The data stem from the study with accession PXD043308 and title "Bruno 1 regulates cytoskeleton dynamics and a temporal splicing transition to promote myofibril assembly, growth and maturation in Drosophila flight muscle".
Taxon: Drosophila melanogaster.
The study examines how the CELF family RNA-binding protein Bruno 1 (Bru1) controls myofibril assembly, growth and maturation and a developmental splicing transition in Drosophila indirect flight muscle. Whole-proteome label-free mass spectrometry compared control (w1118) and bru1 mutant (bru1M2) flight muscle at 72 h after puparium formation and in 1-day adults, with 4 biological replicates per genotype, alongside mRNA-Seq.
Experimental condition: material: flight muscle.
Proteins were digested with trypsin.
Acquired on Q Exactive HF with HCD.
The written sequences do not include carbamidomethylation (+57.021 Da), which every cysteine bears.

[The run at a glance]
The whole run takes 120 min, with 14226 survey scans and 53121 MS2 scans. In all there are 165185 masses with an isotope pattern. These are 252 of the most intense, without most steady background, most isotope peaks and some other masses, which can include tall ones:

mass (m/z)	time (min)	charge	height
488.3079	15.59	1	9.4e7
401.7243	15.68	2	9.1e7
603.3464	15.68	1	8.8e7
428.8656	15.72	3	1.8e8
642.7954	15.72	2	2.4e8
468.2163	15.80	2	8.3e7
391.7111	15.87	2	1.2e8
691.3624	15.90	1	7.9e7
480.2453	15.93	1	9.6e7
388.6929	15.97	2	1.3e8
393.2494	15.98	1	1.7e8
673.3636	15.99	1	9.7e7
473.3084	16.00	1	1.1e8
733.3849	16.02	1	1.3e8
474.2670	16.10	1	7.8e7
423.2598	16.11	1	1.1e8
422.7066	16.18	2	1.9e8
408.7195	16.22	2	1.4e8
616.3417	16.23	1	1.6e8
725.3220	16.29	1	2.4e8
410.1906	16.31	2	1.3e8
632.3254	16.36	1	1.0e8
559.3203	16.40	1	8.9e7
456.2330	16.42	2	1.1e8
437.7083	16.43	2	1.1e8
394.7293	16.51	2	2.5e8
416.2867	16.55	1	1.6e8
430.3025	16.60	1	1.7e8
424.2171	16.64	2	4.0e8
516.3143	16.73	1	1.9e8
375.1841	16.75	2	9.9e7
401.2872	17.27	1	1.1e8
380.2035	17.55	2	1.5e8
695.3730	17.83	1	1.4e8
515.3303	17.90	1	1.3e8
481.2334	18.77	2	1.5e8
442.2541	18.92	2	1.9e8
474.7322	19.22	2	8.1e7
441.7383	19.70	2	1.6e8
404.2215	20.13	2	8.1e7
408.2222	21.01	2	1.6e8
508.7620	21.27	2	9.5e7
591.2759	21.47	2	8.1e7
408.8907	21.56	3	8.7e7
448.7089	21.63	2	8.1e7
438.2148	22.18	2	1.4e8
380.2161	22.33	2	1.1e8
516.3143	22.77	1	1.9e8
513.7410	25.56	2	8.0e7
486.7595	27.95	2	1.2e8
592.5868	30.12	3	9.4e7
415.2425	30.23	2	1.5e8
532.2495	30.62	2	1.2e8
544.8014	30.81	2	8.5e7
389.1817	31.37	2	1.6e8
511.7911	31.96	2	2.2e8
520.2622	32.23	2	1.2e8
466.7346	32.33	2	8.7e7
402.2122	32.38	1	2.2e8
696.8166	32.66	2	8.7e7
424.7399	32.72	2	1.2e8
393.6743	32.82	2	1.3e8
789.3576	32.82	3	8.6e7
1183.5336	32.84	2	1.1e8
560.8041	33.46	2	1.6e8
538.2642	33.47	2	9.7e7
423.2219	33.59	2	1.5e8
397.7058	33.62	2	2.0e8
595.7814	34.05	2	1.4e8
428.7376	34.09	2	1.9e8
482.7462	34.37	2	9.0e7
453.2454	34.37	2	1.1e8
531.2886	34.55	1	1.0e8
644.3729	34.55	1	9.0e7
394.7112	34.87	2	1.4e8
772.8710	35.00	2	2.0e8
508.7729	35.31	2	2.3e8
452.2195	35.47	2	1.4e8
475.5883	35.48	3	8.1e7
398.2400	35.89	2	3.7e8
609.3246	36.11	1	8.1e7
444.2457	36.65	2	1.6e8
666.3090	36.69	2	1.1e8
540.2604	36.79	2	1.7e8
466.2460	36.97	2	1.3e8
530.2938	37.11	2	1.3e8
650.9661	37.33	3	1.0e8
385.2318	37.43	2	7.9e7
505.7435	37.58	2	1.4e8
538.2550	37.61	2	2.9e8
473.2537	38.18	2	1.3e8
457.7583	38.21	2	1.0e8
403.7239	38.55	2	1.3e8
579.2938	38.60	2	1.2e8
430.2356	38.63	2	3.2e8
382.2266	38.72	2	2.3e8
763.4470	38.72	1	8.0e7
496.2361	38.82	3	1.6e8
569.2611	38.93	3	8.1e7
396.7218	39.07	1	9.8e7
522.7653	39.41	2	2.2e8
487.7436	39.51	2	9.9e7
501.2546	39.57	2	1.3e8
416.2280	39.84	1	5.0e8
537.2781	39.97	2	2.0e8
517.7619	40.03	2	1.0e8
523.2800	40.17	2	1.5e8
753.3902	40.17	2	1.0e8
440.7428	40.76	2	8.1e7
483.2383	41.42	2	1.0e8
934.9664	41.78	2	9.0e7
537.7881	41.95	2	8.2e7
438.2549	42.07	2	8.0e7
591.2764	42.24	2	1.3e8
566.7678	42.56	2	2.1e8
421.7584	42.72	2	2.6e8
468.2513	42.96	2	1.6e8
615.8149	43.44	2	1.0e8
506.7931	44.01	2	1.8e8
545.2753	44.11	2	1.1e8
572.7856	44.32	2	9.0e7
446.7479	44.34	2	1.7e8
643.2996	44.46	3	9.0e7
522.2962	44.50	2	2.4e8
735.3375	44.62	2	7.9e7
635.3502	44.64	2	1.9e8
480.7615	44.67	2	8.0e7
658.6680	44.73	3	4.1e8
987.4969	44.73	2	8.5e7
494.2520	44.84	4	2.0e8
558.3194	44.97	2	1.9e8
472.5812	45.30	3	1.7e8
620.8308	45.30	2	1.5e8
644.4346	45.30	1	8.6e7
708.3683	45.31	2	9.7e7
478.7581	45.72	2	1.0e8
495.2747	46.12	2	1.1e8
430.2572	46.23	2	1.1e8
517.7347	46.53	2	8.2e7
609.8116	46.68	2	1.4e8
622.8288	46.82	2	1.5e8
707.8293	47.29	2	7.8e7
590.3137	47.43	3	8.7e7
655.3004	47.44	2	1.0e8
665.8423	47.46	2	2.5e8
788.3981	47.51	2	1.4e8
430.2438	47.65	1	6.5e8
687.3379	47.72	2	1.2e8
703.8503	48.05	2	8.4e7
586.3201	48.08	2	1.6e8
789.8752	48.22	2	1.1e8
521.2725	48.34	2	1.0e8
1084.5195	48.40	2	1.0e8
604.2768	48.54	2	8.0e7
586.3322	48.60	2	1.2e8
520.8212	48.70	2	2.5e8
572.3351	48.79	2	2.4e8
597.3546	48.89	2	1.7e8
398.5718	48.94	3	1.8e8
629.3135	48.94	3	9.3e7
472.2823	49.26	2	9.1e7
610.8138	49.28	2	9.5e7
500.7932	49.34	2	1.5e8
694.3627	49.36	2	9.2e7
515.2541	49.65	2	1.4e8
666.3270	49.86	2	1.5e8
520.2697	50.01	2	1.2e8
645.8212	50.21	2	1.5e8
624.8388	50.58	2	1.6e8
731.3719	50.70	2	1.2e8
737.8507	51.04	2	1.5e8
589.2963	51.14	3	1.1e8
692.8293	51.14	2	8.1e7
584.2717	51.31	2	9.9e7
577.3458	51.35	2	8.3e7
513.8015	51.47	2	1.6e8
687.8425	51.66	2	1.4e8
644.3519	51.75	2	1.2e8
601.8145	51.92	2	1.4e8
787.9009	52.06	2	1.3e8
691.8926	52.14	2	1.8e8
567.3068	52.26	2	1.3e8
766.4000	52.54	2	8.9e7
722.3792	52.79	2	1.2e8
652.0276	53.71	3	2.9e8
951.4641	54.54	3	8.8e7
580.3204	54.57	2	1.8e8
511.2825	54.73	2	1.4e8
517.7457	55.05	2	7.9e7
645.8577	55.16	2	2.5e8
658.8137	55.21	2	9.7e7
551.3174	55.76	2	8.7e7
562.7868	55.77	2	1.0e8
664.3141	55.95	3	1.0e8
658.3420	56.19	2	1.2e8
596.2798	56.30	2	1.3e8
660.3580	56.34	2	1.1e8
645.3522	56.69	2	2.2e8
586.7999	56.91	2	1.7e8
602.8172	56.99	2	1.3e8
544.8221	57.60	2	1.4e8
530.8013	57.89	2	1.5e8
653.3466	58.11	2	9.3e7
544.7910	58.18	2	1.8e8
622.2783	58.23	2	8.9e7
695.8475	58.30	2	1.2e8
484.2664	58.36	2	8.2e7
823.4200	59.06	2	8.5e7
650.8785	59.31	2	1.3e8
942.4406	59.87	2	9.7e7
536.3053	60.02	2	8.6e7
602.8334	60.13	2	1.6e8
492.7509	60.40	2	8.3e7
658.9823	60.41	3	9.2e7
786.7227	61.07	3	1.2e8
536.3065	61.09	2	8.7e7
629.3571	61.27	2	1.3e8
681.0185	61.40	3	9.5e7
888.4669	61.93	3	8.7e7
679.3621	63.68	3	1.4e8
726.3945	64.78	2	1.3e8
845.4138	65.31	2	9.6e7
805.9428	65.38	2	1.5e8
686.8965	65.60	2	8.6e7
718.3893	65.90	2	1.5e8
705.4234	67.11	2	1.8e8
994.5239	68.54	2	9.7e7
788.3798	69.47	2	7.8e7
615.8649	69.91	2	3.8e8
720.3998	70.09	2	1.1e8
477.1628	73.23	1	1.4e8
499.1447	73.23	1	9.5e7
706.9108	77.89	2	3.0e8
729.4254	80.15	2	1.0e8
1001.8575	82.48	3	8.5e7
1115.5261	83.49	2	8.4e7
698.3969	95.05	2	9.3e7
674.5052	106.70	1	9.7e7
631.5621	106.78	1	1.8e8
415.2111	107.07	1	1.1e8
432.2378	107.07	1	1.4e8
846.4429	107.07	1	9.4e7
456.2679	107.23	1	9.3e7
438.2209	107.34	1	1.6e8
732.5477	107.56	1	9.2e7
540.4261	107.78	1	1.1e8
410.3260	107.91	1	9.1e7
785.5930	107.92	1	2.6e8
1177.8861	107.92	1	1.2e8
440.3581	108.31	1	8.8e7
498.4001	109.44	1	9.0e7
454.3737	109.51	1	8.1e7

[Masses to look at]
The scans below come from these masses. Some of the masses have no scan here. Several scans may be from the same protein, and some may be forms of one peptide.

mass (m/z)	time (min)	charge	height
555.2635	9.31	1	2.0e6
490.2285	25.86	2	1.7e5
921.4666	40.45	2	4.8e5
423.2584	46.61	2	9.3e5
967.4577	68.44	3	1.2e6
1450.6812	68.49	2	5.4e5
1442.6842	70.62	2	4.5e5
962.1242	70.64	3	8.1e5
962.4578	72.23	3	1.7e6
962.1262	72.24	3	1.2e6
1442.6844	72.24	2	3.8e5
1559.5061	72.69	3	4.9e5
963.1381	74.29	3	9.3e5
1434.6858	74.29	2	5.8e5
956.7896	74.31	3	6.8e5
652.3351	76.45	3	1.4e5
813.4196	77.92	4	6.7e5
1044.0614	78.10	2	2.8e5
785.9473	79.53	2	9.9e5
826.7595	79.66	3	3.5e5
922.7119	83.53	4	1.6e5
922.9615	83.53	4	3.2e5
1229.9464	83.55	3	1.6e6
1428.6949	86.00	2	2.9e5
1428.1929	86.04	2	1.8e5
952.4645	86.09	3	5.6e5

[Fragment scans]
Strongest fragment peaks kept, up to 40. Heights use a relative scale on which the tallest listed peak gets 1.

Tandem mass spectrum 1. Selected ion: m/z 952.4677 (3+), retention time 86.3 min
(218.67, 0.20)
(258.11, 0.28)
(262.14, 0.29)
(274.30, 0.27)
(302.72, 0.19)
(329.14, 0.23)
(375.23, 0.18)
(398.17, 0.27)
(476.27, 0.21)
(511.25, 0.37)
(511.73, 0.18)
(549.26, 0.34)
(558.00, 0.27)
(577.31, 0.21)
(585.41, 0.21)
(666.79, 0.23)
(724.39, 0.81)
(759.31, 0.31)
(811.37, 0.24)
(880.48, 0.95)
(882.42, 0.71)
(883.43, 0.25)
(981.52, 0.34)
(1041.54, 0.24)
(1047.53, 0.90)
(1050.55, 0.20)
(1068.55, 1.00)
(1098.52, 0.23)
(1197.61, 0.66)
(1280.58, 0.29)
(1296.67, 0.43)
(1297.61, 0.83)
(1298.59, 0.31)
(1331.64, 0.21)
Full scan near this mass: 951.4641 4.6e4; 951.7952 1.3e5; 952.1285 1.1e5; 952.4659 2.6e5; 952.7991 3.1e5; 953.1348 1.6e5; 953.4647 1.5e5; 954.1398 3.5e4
First choice: DPANINWASAGAEYVVESTGVFTTIDK
Posterior probability: 99%
Peak labels: y2+ 262.14 | y3+ 375.23 | y4+ 476.27 | y5+ 577.31 | y6+ 724.39 | y8+ 880.48 | y9+ 981.52 | y10+ 1068.55 | y11+ 1197.61 | y12+ 1296.67 | b4+ 398.17 | b5+ 511.25 | b7+ 811.37 | b8+ 882.42 | b13+ 1297.61 | y10-H2O+ 1050.55 | GAE internal 258.11 | AGAE internal 329.14

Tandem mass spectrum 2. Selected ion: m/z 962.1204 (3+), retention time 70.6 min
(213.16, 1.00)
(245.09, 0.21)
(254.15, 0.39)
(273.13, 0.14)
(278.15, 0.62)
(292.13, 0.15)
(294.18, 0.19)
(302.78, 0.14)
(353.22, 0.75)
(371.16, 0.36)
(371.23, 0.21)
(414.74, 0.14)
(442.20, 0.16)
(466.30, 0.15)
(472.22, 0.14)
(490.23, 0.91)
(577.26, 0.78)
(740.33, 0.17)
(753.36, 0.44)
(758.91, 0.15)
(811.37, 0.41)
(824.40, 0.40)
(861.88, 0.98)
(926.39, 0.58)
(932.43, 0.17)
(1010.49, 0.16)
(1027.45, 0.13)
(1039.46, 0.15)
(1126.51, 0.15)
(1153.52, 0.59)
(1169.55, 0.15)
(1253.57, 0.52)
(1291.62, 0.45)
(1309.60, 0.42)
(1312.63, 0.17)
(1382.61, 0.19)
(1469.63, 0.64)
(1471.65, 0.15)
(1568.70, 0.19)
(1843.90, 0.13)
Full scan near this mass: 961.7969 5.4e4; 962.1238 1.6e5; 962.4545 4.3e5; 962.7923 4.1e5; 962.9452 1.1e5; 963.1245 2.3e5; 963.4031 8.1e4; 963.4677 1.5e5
First choice: VIISAPSADAPM(+15.99)FVCGVNLDAYSPDMK
Posterior probability: 90%
Peak labels: y2+ 278.15 | y4+ 490.23 | y5+ 577.26 | y6+ 740.33 | y7+ 811.37 | y8+ 926.39 | y9+ 1039.46 | y10+ 1153.52 | y12+ 1309.60 | y13+ 1469.63 | y14+ 1568.70 | b2+ 213.16 | y4-H2O+ 472.22 | b5-H2O+ 466.30 | PM(+15.99) internal 245.09 | PSAD internal 371.16

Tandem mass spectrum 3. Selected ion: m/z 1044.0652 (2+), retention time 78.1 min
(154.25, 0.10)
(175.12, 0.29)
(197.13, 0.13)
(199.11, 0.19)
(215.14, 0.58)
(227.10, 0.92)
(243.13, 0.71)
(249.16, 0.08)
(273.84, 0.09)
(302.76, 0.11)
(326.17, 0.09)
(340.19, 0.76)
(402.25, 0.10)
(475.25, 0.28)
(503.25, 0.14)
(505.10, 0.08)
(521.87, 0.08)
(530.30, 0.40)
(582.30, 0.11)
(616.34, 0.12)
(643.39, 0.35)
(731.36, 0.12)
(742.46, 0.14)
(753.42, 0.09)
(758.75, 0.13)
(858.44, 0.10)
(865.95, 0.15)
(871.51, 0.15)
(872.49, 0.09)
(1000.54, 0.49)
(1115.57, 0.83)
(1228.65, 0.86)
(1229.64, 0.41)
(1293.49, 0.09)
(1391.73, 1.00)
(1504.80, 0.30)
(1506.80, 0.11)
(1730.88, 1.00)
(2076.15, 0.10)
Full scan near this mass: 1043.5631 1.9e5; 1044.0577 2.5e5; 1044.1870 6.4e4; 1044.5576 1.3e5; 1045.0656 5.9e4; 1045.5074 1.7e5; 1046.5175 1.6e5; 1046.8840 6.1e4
First choice: no confident match

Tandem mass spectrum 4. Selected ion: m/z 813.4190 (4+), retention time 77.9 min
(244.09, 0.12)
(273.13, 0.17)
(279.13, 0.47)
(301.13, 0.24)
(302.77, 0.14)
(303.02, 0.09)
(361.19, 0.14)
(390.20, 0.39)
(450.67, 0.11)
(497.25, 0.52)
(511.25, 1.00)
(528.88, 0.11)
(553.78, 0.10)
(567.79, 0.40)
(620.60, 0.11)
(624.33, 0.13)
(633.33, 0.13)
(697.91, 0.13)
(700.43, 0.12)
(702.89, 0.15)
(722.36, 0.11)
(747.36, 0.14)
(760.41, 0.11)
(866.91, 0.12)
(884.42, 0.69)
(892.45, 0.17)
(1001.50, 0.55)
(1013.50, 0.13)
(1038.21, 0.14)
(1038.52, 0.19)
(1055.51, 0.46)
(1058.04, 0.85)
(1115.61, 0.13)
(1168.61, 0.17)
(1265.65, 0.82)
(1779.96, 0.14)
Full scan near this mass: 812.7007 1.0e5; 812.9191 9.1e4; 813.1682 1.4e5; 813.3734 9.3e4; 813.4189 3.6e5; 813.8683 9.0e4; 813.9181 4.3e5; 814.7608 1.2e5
First choice: HYLDQLNHILGVLGSPSRDDLECIINEK selected as M+2
Posterior probability: 90%
Peak labels: y3+ 390.20 | y15++ 866.91 | y18++ 1001.50 | y19++ 1058.04 | b2+ 301.13 | b7+ 884.42 | b8++ 511.25 | b9++ 567.79 | b10++ 624.33 | a2+ 273.13 | DQ internal 244.09

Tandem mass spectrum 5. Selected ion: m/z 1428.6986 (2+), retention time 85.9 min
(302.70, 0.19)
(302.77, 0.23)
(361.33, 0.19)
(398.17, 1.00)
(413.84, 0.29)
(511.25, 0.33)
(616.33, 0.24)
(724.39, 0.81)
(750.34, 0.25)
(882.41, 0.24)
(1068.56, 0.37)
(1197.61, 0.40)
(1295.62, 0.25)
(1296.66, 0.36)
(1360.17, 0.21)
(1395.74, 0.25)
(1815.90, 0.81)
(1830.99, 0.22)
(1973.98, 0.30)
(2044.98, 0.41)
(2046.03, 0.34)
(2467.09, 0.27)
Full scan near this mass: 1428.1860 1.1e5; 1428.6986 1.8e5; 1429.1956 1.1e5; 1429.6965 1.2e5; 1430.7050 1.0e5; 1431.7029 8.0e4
First choice: DPANINWASAGAEYVVESTGVFTTIDK selected as M+1
Posterior probability: 90%
Peak labels: y6+ 724.39 | y10+ 1068.56 | y11+ 1197.61 | y12+ 1296.66 | y13+ 1395.74 | y17+ 1815.90 | y19+ 1973.98 | y20+ 2044.98 | b4+ 398.17 | b5+ 511.25 | b8+ 882.41

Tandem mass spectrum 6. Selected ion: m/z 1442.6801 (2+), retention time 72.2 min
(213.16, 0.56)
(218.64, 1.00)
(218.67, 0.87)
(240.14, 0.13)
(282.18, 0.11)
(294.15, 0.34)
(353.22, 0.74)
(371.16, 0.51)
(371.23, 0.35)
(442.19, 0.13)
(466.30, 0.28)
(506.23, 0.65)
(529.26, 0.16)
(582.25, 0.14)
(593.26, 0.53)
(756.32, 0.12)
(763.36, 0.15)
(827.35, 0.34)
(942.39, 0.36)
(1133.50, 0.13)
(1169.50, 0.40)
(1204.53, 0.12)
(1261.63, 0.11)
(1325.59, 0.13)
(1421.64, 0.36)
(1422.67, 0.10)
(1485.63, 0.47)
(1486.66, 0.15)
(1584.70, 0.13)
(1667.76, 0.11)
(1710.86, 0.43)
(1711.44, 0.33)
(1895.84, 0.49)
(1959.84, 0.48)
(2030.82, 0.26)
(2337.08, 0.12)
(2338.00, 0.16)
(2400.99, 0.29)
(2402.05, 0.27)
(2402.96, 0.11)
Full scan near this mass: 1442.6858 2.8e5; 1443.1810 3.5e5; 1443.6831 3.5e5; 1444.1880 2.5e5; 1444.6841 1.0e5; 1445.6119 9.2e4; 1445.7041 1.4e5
First choice: VIISAPSADAPMFVCGVNLDAYSPDM(+15.99)K
Posterior probability: 90%
Peak labels: y2+ 294.15 | y4+ 506.23 | y5+ 593.26 | y6+ 756.32 | y7+ 827.35 | y8+ 942.39 | y10+ 1169.50 | y12+ 1325.59 | y13+ 1485.63 | y14+ 1584.70 | y17+ 1959.84 | b2+ 213.16 | y5-CH4SO+ 529.26 | y7-CH4SO+ 763.36 | y15-CH4SO+ 1667.76 | b5-H2O+ 466.30 | PSAD internal 371.16 | PSADA internal 442.19

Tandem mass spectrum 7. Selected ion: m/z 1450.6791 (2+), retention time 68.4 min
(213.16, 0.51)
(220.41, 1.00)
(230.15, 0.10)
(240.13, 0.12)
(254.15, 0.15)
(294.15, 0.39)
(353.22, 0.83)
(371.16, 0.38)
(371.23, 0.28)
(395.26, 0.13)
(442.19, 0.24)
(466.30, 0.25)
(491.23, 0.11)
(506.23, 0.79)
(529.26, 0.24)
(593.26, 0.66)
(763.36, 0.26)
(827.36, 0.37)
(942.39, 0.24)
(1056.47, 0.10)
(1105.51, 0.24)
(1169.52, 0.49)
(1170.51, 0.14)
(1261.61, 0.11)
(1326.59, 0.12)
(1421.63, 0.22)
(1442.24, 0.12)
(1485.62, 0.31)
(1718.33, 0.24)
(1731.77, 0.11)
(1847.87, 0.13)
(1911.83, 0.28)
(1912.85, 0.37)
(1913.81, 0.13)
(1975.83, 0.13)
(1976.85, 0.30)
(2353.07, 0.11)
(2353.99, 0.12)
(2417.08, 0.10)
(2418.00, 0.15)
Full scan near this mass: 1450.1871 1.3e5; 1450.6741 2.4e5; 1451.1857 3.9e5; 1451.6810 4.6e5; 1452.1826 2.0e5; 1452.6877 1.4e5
Against scan 6, this peptide measures about 16.00 Da heavier. The peaks in common include that scan's b2+, y2+, y4+, y5+, y7+, y8+, y10+ and y13+. Moved by the same mass: scan 6's y17+ to 1975.83.
First choice: VIISAPSADAPM(+15.99)FVCGVNLDAYSPDM(+15.99)K
Posterior probability: 90%
Peak labels: y2+ 294.15 | y4+ 506.23 | y5+ 593.26 | y7+ 827.36 | y8+ 942.39 | y10+ 1169.52 | y13+ 1485.62 | y15+ 1731.77 | y17+ 1975.83 | y22+ 2417.08 | b2+ 213.16 | y2-CH4SO+ 230.15 | y5-CH4SO+ 529.26 | y7-CH4SO+ 763.36 | y10-CH4SO+ 1105.51 | y12-CH4SO+ 1261.61 | y13-CH4SO+ 1421.63 | b4-H2O+ 395.26 | b5-H2O+ 466.30 | PSAD internal 371.16

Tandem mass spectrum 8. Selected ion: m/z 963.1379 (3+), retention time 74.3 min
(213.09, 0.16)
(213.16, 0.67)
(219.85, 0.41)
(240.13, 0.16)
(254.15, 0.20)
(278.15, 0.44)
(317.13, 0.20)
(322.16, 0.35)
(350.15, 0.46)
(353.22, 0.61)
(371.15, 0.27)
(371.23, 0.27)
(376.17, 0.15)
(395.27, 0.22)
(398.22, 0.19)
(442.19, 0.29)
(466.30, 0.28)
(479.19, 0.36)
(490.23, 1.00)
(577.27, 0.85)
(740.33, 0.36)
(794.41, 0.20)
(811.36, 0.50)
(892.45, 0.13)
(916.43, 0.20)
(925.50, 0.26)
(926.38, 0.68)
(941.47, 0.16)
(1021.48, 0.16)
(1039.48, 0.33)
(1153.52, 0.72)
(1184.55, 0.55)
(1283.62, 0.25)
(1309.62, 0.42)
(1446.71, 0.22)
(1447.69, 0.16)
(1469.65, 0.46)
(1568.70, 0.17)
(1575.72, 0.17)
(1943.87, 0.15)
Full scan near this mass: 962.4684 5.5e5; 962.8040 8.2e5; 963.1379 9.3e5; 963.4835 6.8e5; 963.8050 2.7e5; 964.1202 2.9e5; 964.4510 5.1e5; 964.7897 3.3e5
First choice: VIISAPSADAPM(+15.99)FVCGVNLDAYSPDMK selected as M+3
Posterior probability: 90%
Peak labels: y2+ 278.15 | y4+ 490.23 | y5+ 577.27 | y6+ 740.33 | y7+ 811.36 | y8+ 926.38 | y9+ 1039.48 | y10+ 1153.52 | y12+ 1309.62 | y13+ 1469.65 | y14+ 1568.70 | b2+ 213.16 | b10+ 925.50 | b4-H2O+ 395.27 | b5-H2O+ 466.30 | PD internal 213.09 | VCG internal 317.13 | PSAD internal 371.15 | PSADA internal 442.19

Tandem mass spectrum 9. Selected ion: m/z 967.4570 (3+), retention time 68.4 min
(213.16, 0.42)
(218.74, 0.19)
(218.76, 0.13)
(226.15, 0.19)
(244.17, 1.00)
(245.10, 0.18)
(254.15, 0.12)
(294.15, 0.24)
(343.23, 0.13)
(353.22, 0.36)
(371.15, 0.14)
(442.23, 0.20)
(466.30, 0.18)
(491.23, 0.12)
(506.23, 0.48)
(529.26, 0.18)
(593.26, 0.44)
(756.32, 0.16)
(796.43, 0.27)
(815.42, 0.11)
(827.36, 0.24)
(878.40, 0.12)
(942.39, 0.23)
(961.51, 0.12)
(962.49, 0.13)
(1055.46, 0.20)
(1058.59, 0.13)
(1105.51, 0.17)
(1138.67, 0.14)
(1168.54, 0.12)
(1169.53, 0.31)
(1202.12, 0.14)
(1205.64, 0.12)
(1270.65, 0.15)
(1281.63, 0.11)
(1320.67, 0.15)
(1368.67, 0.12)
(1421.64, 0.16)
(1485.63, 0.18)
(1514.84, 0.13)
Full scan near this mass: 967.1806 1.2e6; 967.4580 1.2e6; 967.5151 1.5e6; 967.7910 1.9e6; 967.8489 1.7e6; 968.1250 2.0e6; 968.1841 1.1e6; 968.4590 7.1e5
Same neutral mass as scan 7, in a different charge state and at about the same time. The peaks in common include that scan's b2+, y2+, y4+, y5+, y7+, y8+ and y13+.
First choice: VIISAPSADAPM(+15.99)FVCGVNLDAYSPDM(+15.99)K
Posterior probability: 90%
Peak labels: y2+ 294.15 | y4+ 506.23 | y5+ 593.26 | y6+ 756.32 | y7+ 827.36 | y8+ 942.39 | y9+ 1055.46 | y13+ 1485.63 | b2+ 213.16 | y4-CH4SO+ 442.23 | y5-CH4SO+ 529.26 | y10-CH4SO+ 1105.51 | y13-CH4SO+ 1421.64 | b5-H2O+ 466.30 | PSAD internal 371.15 | PM(+15.99)FV internal 491.23

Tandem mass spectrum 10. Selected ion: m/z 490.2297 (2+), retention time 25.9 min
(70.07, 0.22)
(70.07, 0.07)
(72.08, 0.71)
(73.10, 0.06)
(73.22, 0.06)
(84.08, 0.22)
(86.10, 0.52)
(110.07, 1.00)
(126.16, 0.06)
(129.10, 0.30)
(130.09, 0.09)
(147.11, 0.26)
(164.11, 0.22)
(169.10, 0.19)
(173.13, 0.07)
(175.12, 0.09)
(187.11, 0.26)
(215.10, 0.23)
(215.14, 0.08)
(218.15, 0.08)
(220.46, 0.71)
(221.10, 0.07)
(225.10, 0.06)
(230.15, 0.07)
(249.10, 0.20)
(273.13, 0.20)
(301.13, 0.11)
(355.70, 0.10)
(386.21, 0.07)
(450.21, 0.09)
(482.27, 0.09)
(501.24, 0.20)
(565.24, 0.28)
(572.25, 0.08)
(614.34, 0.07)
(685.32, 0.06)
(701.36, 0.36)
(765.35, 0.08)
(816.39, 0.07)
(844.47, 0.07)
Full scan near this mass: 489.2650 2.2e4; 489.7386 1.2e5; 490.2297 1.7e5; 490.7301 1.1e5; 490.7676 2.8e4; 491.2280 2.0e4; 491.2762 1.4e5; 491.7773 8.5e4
First choice: VDSIDQM(+15.99)R
Posterior probability: 99%
Peak labels: y1+ 175.12 | y3+ 450.21 | y4+ 565.24 | y6+ 765.35 | b2+ 215.10 | y3-CH4SO+ 386.21 | y4-CH4SO+ 501.24 | y6-CH4SO+ 701.36 | y7-CH4SO+ 816.39 | a2+ 187.11 | imm. V 72.08 | imm. L/I 86.10

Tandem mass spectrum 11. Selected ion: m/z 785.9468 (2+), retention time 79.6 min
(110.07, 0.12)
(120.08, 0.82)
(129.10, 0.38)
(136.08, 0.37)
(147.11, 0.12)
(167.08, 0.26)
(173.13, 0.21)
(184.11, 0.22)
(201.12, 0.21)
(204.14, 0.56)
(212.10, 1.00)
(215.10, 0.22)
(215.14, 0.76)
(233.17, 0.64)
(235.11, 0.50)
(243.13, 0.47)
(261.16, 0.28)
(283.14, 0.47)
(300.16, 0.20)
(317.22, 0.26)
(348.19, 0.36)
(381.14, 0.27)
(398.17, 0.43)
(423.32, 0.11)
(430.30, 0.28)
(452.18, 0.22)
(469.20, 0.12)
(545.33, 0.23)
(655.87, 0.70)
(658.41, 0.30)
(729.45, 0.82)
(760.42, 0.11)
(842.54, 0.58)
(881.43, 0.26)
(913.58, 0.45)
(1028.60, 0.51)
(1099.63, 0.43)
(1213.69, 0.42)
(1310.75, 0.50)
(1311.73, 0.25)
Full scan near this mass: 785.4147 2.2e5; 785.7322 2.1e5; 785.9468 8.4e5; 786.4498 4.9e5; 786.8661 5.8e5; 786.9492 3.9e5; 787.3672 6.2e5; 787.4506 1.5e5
First choice: LFPNADALALDLLGK
Posterior probability: 99%
Peak labels: y1+ 147.11 | y2+ 204.14 | y3+ 317.22 | y4+ 430.30 | y5+ 545.33 | y6+ 658.41 | y7+ 729.45 | y8+ 842.54 | y9+ 913.58 | y10+ 1028.60 | y11+ 1099.63 | y12+ 1213.69 | y13+ 1310.75 | y13++ 655.87 | b2+ 261.16 | y1-H2O+ 129.10 | a2+ 233.17 | PN-CO internal 184.11 | PN internal 212.10 | PNA internal 283.14 | DAL internal 300.16 | PNAD internal 398.17 | PNADA internal 469.20 | imm. F 120.08

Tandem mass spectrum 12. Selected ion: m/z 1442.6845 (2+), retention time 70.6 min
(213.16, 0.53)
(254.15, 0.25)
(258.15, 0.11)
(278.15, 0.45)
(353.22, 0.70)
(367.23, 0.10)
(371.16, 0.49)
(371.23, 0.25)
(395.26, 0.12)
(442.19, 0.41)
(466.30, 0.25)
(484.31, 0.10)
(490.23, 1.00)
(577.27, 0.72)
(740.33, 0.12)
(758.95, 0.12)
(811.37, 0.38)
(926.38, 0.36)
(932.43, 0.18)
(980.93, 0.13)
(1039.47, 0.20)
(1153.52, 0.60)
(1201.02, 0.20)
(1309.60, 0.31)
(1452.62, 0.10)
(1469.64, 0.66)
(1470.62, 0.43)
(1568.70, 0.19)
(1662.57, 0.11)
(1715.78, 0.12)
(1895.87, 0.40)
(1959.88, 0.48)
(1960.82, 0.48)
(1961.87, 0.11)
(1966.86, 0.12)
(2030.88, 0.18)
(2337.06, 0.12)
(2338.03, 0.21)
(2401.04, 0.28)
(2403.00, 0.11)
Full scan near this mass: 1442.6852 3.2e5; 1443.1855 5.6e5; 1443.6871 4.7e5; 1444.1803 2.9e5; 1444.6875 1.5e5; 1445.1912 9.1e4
Same neutral mass as scan 2, at another charge and at about the same time. The peaks in common include scan 2's y6+, y7+, y8+, y9+, y10+, y12+, y13+ and y14+.
First choice: VIISAPSADAPM(+15.99)FVCGVNLDAYSPDMK
Posterior probability: 99%
Peak labels: y2+ 278.15 | y4+ 490.23 | y5+ 577.27 | y6+ 740.33 | y7+ 811.37 | y8+ 926.38 | y9+ 1039.47 | y10+ 1153.52 | y12+ 1309.60 | y13+ 1469.64 | y14+ 1568.70 | y15+ 1715.78 | y17+ 1959.88 | y18+ 2030.88 | y22+ 2401.04 | y22++ 1201.02 | b2+ 213.16 | b5+ 484.31 | y13-NH3+ 1452.62 | y17-CH4SO+ 1895.87 | y22-CH4SO+ 2337.06 | b4-H2O+ 395.26 | b5-H2O+ 466.30 | PSAD internal 371.16 | PSADA internal 442.19

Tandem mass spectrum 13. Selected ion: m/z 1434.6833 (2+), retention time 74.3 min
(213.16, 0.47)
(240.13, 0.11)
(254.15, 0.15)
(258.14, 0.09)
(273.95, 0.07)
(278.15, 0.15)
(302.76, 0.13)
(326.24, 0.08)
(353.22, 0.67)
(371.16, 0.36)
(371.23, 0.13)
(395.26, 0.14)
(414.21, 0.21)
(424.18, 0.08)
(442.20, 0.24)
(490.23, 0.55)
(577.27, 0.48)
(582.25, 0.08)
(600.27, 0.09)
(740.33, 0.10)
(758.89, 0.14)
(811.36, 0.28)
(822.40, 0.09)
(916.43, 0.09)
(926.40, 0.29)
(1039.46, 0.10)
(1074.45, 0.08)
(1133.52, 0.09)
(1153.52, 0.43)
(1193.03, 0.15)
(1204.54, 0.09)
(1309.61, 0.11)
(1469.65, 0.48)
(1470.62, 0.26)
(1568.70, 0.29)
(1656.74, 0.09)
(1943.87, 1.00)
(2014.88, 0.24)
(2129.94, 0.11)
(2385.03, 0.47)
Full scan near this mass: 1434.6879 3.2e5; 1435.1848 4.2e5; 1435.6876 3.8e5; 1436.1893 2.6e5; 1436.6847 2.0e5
Relative to scan 2, this peptide measures about 15.99 Da lighter. Recurring here: scan 2's y6+, y7+, y8+, y9+, y10+, y12+, y13+ and y14+.
First choice: VIISAPSADAPMFVCGVNLDAYSPDMK
Posterior probability: 99%
Peak labels: y2+ 278.15 | y4+ 490.23 | y5+ 577.27 | y6+ 740.33 | y7+ 811.36 | y8+ 926.40 | y9+ 1039.46 | y10+ 1153.52 | y12+ 1309.61 | y13+ 1469.65 | y14+ 1568.70 | y17+ 1943.87 | y18+ 2014.88 | y19+ 2129.94 | y22+ 2385.03 | y22++ 1193.03 | b2+ 213.16 | b3+ 326.24 | b4-H2O+ 395.26 | PSAD internal 371.16

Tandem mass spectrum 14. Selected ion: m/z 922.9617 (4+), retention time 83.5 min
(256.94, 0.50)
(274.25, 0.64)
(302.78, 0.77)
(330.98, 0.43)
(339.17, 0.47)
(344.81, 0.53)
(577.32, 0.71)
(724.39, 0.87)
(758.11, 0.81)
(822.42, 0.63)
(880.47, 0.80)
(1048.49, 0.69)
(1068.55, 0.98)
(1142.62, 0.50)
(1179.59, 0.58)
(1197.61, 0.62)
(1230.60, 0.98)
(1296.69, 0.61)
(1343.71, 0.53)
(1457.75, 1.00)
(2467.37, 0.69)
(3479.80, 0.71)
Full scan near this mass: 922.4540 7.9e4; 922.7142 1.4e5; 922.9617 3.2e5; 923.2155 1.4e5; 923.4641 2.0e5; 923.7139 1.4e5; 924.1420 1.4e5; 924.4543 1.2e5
First choice: ITVFSERDPANINWASAGAEYVVESTGVFTTIDK selected as M+1
Posterior probability: 90%
Peak labels: y5+ 577.32 | y6+ 724.39 | y8+ 880.47 | y10+ 1068.55 | y11+ 1197.61 | y12+ 1296.69 | b11+ 1230.60 | b12+ 1343.71 | b13+ 1457.75 | b14++ 822.42 | y11-H2O+ 1179.59

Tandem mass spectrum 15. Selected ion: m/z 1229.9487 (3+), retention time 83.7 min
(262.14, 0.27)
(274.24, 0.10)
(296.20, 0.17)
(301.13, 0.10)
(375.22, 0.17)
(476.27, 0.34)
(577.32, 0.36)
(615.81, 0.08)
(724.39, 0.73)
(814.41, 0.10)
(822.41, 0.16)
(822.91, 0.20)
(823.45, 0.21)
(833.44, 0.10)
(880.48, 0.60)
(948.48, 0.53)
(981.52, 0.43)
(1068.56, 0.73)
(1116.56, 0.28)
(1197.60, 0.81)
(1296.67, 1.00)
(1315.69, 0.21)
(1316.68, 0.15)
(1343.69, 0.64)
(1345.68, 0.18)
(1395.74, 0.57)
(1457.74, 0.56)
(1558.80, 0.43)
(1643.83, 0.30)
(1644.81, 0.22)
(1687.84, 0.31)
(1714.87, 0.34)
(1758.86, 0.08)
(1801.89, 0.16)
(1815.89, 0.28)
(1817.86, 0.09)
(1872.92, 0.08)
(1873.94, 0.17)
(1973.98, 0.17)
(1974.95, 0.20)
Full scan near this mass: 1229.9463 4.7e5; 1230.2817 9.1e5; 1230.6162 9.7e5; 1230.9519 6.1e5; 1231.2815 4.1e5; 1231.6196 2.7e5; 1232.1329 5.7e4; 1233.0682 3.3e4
Against scan 1, the neutral mass is about 832.44 Da heavier. Recurring here: scan 1's y4+, y5+, y6+, y8+, y9+, y10+, y11+ and y12+. Moved by the same mass: that scan's b5+ to 1343.69 (b12+ here), b7+ to 1643.83 (b14+ here), b8+ to 1714.87 (b15+ here).
First choice: ITVFSERDPANINWASAGAEYVVESTGVFTTIDK
Posterior probability: 99%
Peak labels: y2+ 262.14 | y3+ 375.22 | y4+ 476.27 | y5+ 577.32 | y6+ 724.39 | y7+ 823.45 | y8+ 880.48 | y9+ 981.52 | y10+ 1068.56 | y11+ 1197.60 | y12+ 1296.67 | y13+ 1395.74 | y14+ 1558.80 | y15+ 1687.84 | y16+ 1758.86 | y17+ 1815.89 | y19+ 1973.98 | b7+ 833.44 | b8+ 948.48 | b10+ 1116.56 | b11++ 615.81 | b12+ 1343.69 | b13+ 1457.74 | b14+ 1643.83 | b14++ 822.41 | b15+ 1714.87 | b16+ 1801.89 | b17+ 1872.92 | b3-H2O+ 296.20 | a12+ 1315.69 | NW internal 301.13 | b14++ M+1 822.91 | b17+ M+1 1873.94

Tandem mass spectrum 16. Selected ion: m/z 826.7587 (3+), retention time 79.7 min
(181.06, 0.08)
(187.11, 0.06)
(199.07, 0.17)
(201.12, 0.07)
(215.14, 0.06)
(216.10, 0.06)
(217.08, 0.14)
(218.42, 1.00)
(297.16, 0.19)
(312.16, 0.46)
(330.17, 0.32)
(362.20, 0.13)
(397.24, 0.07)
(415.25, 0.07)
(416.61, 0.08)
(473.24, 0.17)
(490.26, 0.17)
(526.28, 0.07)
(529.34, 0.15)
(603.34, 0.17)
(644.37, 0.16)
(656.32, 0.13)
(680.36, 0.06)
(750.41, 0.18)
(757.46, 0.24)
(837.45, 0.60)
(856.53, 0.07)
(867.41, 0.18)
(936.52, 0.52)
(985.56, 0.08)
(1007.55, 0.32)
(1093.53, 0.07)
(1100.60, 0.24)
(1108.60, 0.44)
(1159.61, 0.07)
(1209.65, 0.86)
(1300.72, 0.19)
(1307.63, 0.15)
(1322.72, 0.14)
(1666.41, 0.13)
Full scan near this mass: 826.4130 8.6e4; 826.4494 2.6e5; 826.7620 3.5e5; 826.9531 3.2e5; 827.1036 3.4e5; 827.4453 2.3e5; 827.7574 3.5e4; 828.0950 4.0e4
First choice: GASVVAVNDPFIDVNYM(+15.99)VYLFK selected as M+1
Posterior probability: 60%
Peak labels: y7++ 490.26 | y8+ 1093.53 | y10+ 1307.63 | b3+ 216.10 | b4-H2O+ 297.16 | b8-H2O+ 680.36

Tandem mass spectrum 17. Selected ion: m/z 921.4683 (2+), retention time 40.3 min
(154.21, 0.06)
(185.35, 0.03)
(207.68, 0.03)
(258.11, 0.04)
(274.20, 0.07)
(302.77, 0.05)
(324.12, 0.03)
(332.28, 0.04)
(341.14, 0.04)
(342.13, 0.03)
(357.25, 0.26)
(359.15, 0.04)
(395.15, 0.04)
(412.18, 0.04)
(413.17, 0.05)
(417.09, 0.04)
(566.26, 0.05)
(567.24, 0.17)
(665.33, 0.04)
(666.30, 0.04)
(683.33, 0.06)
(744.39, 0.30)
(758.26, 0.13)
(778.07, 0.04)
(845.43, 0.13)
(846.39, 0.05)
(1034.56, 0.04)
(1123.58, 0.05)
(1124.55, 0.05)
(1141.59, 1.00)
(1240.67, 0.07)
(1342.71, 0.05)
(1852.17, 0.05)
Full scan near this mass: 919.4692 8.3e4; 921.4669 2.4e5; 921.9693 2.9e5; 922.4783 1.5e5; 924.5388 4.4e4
First choice: unidentified

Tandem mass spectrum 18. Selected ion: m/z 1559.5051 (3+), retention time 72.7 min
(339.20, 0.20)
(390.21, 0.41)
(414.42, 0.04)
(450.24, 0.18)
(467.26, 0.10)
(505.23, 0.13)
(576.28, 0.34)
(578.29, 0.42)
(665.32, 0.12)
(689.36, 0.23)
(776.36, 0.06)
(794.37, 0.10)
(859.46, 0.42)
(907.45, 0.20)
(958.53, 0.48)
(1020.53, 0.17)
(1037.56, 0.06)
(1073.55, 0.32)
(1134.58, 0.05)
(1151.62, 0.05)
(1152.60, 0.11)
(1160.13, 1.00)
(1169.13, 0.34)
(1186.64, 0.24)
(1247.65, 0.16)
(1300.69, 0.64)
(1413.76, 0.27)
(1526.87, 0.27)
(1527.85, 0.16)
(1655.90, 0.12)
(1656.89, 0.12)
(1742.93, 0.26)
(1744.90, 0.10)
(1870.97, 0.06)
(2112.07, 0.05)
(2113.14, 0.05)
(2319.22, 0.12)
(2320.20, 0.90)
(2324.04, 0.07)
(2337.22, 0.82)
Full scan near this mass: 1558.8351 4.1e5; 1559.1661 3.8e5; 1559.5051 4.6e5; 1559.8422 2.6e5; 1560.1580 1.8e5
First choice: unidentified

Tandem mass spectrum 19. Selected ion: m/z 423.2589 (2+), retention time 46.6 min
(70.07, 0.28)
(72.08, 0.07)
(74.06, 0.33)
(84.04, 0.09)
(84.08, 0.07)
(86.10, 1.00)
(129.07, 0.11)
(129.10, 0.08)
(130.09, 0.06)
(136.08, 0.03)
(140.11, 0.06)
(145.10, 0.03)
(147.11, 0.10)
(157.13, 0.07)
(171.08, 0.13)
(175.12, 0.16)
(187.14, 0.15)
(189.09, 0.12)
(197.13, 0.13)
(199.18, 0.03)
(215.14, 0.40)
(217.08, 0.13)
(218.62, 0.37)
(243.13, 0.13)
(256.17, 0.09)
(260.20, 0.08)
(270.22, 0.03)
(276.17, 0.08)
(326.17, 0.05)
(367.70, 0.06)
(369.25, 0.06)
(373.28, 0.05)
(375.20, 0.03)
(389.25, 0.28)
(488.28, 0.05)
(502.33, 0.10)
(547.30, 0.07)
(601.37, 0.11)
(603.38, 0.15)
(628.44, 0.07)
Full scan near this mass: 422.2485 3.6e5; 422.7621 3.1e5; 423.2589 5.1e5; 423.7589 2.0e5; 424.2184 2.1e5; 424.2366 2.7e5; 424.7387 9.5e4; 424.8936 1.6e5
First choice: EITILTR
Posterior probability: 98%
Peak labels: y1+ 175.12 | y2+ 276.17 | y3+ 389.25 | y4+ 502.33 | y5+ 603.38 | b2+ 243.13 | b3-H2O+ 326.17 | a2+ 215.14 | imm. T 74.06 | imm. E-H2O 84.04 | imm. L/I 86.10

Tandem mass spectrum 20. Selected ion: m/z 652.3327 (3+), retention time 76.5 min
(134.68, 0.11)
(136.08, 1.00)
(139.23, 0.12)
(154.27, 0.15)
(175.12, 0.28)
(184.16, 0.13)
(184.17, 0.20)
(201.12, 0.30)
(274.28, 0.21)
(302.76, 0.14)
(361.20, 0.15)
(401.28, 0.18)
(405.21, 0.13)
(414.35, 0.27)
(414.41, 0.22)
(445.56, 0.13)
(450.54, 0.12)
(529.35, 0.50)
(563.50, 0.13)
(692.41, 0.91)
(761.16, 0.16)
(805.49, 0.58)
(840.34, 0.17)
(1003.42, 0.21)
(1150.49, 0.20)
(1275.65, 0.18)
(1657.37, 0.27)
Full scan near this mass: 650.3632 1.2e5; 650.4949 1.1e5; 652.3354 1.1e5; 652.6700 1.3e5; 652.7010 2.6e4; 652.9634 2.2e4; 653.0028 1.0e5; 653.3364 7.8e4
First choice: LSNDHICYFLYQILR
Posterior probability: 99%
Peak labels: y1+ 175.12 | y3+ 401.28 | y4+ 529.35 | y5+ 692.41 | y6+ 805.49 | y9+ 1275.65 | b2+ 201.12 | b8+ 1003.42 | b9+ 1150.49 | LYQ internal 405.21 | imm. Y 136.08

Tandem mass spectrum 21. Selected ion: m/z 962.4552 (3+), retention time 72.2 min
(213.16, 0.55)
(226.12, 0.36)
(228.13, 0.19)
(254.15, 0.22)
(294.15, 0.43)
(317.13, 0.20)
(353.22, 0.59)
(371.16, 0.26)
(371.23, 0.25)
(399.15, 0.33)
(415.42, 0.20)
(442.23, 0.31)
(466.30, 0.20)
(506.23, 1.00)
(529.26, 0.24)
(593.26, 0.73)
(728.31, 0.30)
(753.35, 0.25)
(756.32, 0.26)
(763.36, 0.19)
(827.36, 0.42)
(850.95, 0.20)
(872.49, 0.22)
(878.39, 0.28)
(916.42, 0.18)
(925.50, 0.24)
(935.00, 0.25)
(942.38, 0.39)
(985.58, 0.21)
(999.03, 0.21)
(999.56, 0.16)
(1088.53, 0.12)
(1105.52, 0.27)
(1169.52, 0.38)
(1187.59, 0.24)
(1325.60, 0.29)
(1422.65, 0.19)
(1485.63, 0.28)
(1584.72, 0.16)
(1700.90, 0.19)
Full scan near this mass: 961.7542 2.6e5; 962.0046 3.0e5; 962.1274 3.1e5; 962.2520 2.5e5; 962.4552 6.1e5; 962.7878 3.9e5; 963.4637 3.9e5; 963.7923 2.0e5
First choice: VIISAPSADAPMFVCGVNLDAYSPDM(+15.99)K selected as M+1
Posterior probability: 90%
Peak labels: y2+ 294.15 | y4+ 506.23 | y5+ 593.26 | y6+ 756.32 | y7+ 827.36 | y8+ 942.38 | y10+ 1169.52 | y12+ 1325.60 | y13+ 1485.63 | y14+ 1584.72 | b2+ 213.16 | b10+ 925.50 | y4-CH4SO+ 442.23 | y5-CH4SO+ 529.26 | y7-CH4SO+ 763.36 | y8-CH4SO+ 878.39 | y10-CH4SO+ 1105.52 | b5-H2O+ 466.30 | NL internal 228.13 | VCG internal 317.13 | PSAD internal 371.16

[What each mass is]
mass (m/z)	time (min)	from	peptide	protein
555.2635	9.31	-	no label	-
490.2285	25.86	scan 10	VDSIDQM(+15.99)R	rl
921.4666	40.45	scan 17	no label	-
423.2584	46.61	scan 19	EITILTR	rl
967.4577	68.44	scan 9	VIISAPSADAPM(+15.99)FVCGVNLDAYSPDM(+15.99)K	Gapdh1
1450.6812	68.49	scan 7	VIISAPSADAPM(+15.99)FVCGVNLDAYSPDM(+15.99)K	Gapdh1
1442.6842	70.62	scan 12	VIISAPSADAPM(+15.99)FVCGVNLDAYSPDMK	Gapdh1
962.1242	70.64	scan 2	VIISAPSADAPM(+15.99)FVCGVNLDAYSPDMK	Gapdh1
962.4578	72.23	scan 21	VIISAPSADAPMFVCGVNLDAYSPDM(+15.99)K selected as M+1	Gapdh1
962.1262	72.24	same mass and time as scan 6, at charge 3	VIISAPSADAPMFVCGVNLDAYSPDM(+15.99)K	Gapdh1
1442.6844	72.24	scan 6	VIISAPSADAPMFVCGVNLDAYSPDM(+15.99)K	Gapdh1
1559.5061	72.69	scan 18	no label	-
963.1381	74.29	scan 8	VIISAPSADAPM(+15.99)FVCGVNLDAYSPDMK selected as M+3	Gapdh1
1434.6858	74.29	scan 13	VIISAPSADAPMFVCGVNLDAYSPDMK	Gapdh1
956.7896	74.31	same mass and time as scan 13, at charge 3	VIISAPSADAPMFVCGVNLDAYSPDMK	Gapdh1
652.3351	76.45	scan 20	LSNDHICYFLYQILR	rl
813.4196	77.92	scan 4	HYLDQLNHILGVLGSPSRDDLECIINEK selected as M+2	rl
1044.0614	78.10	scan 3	no label	-
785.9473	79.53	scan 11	LFPNADALALDLLGK	rl
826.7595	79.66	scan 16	GASVVAVNDPFIDVNYM(+15.99)VYLFK selected as M+1 (uncertain)	Gapdh1, if the peptide is right
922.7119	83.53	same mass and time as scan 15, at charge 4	ITVFSERDPANINWASAGAEYVVESTGVFTTIDK	Gapdh1
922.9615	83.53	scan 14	ITVFSERDPANINWASAGAEYVVESTGVFTTIDK selected as M+1	Gapdh1
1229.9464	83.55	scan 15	ITVFSERDPANINWASAGAEYVVESTGVFTTIDK	Gapdh1
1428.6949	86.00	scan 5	DPANINWASAGAEYVVESTGVFTTIDK selected as M+1	Gapdh1
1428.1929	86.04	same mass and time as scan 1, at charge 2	DPANINWASAGAEYVVESTGVFTTIDK	Gapdh1
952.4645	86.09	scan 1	DPANINWASAGAEYVVESTGVFTTIDK	Gapdh1

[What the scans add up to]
- Scans 1, 2, 5, 6, 7, 8, 9, 12, 13, 14, 15 and 21: 3 peptides of Glyceraldehyde-3-phosphate dehydrogenase 1 (Gapdh1, P07486). These scans cover residues 71-104 and 116-142 of its 332 residues. Scan 16 may belong here too.
- Scans 4, 10, 11, 19 and 20: 5 peptides of Mitogen-activated protein kinase ERK-A (rl, P40417). These scans cover residues 84-90, 105-112, 134-148, 245-272 and 291-305 of its 376 residues.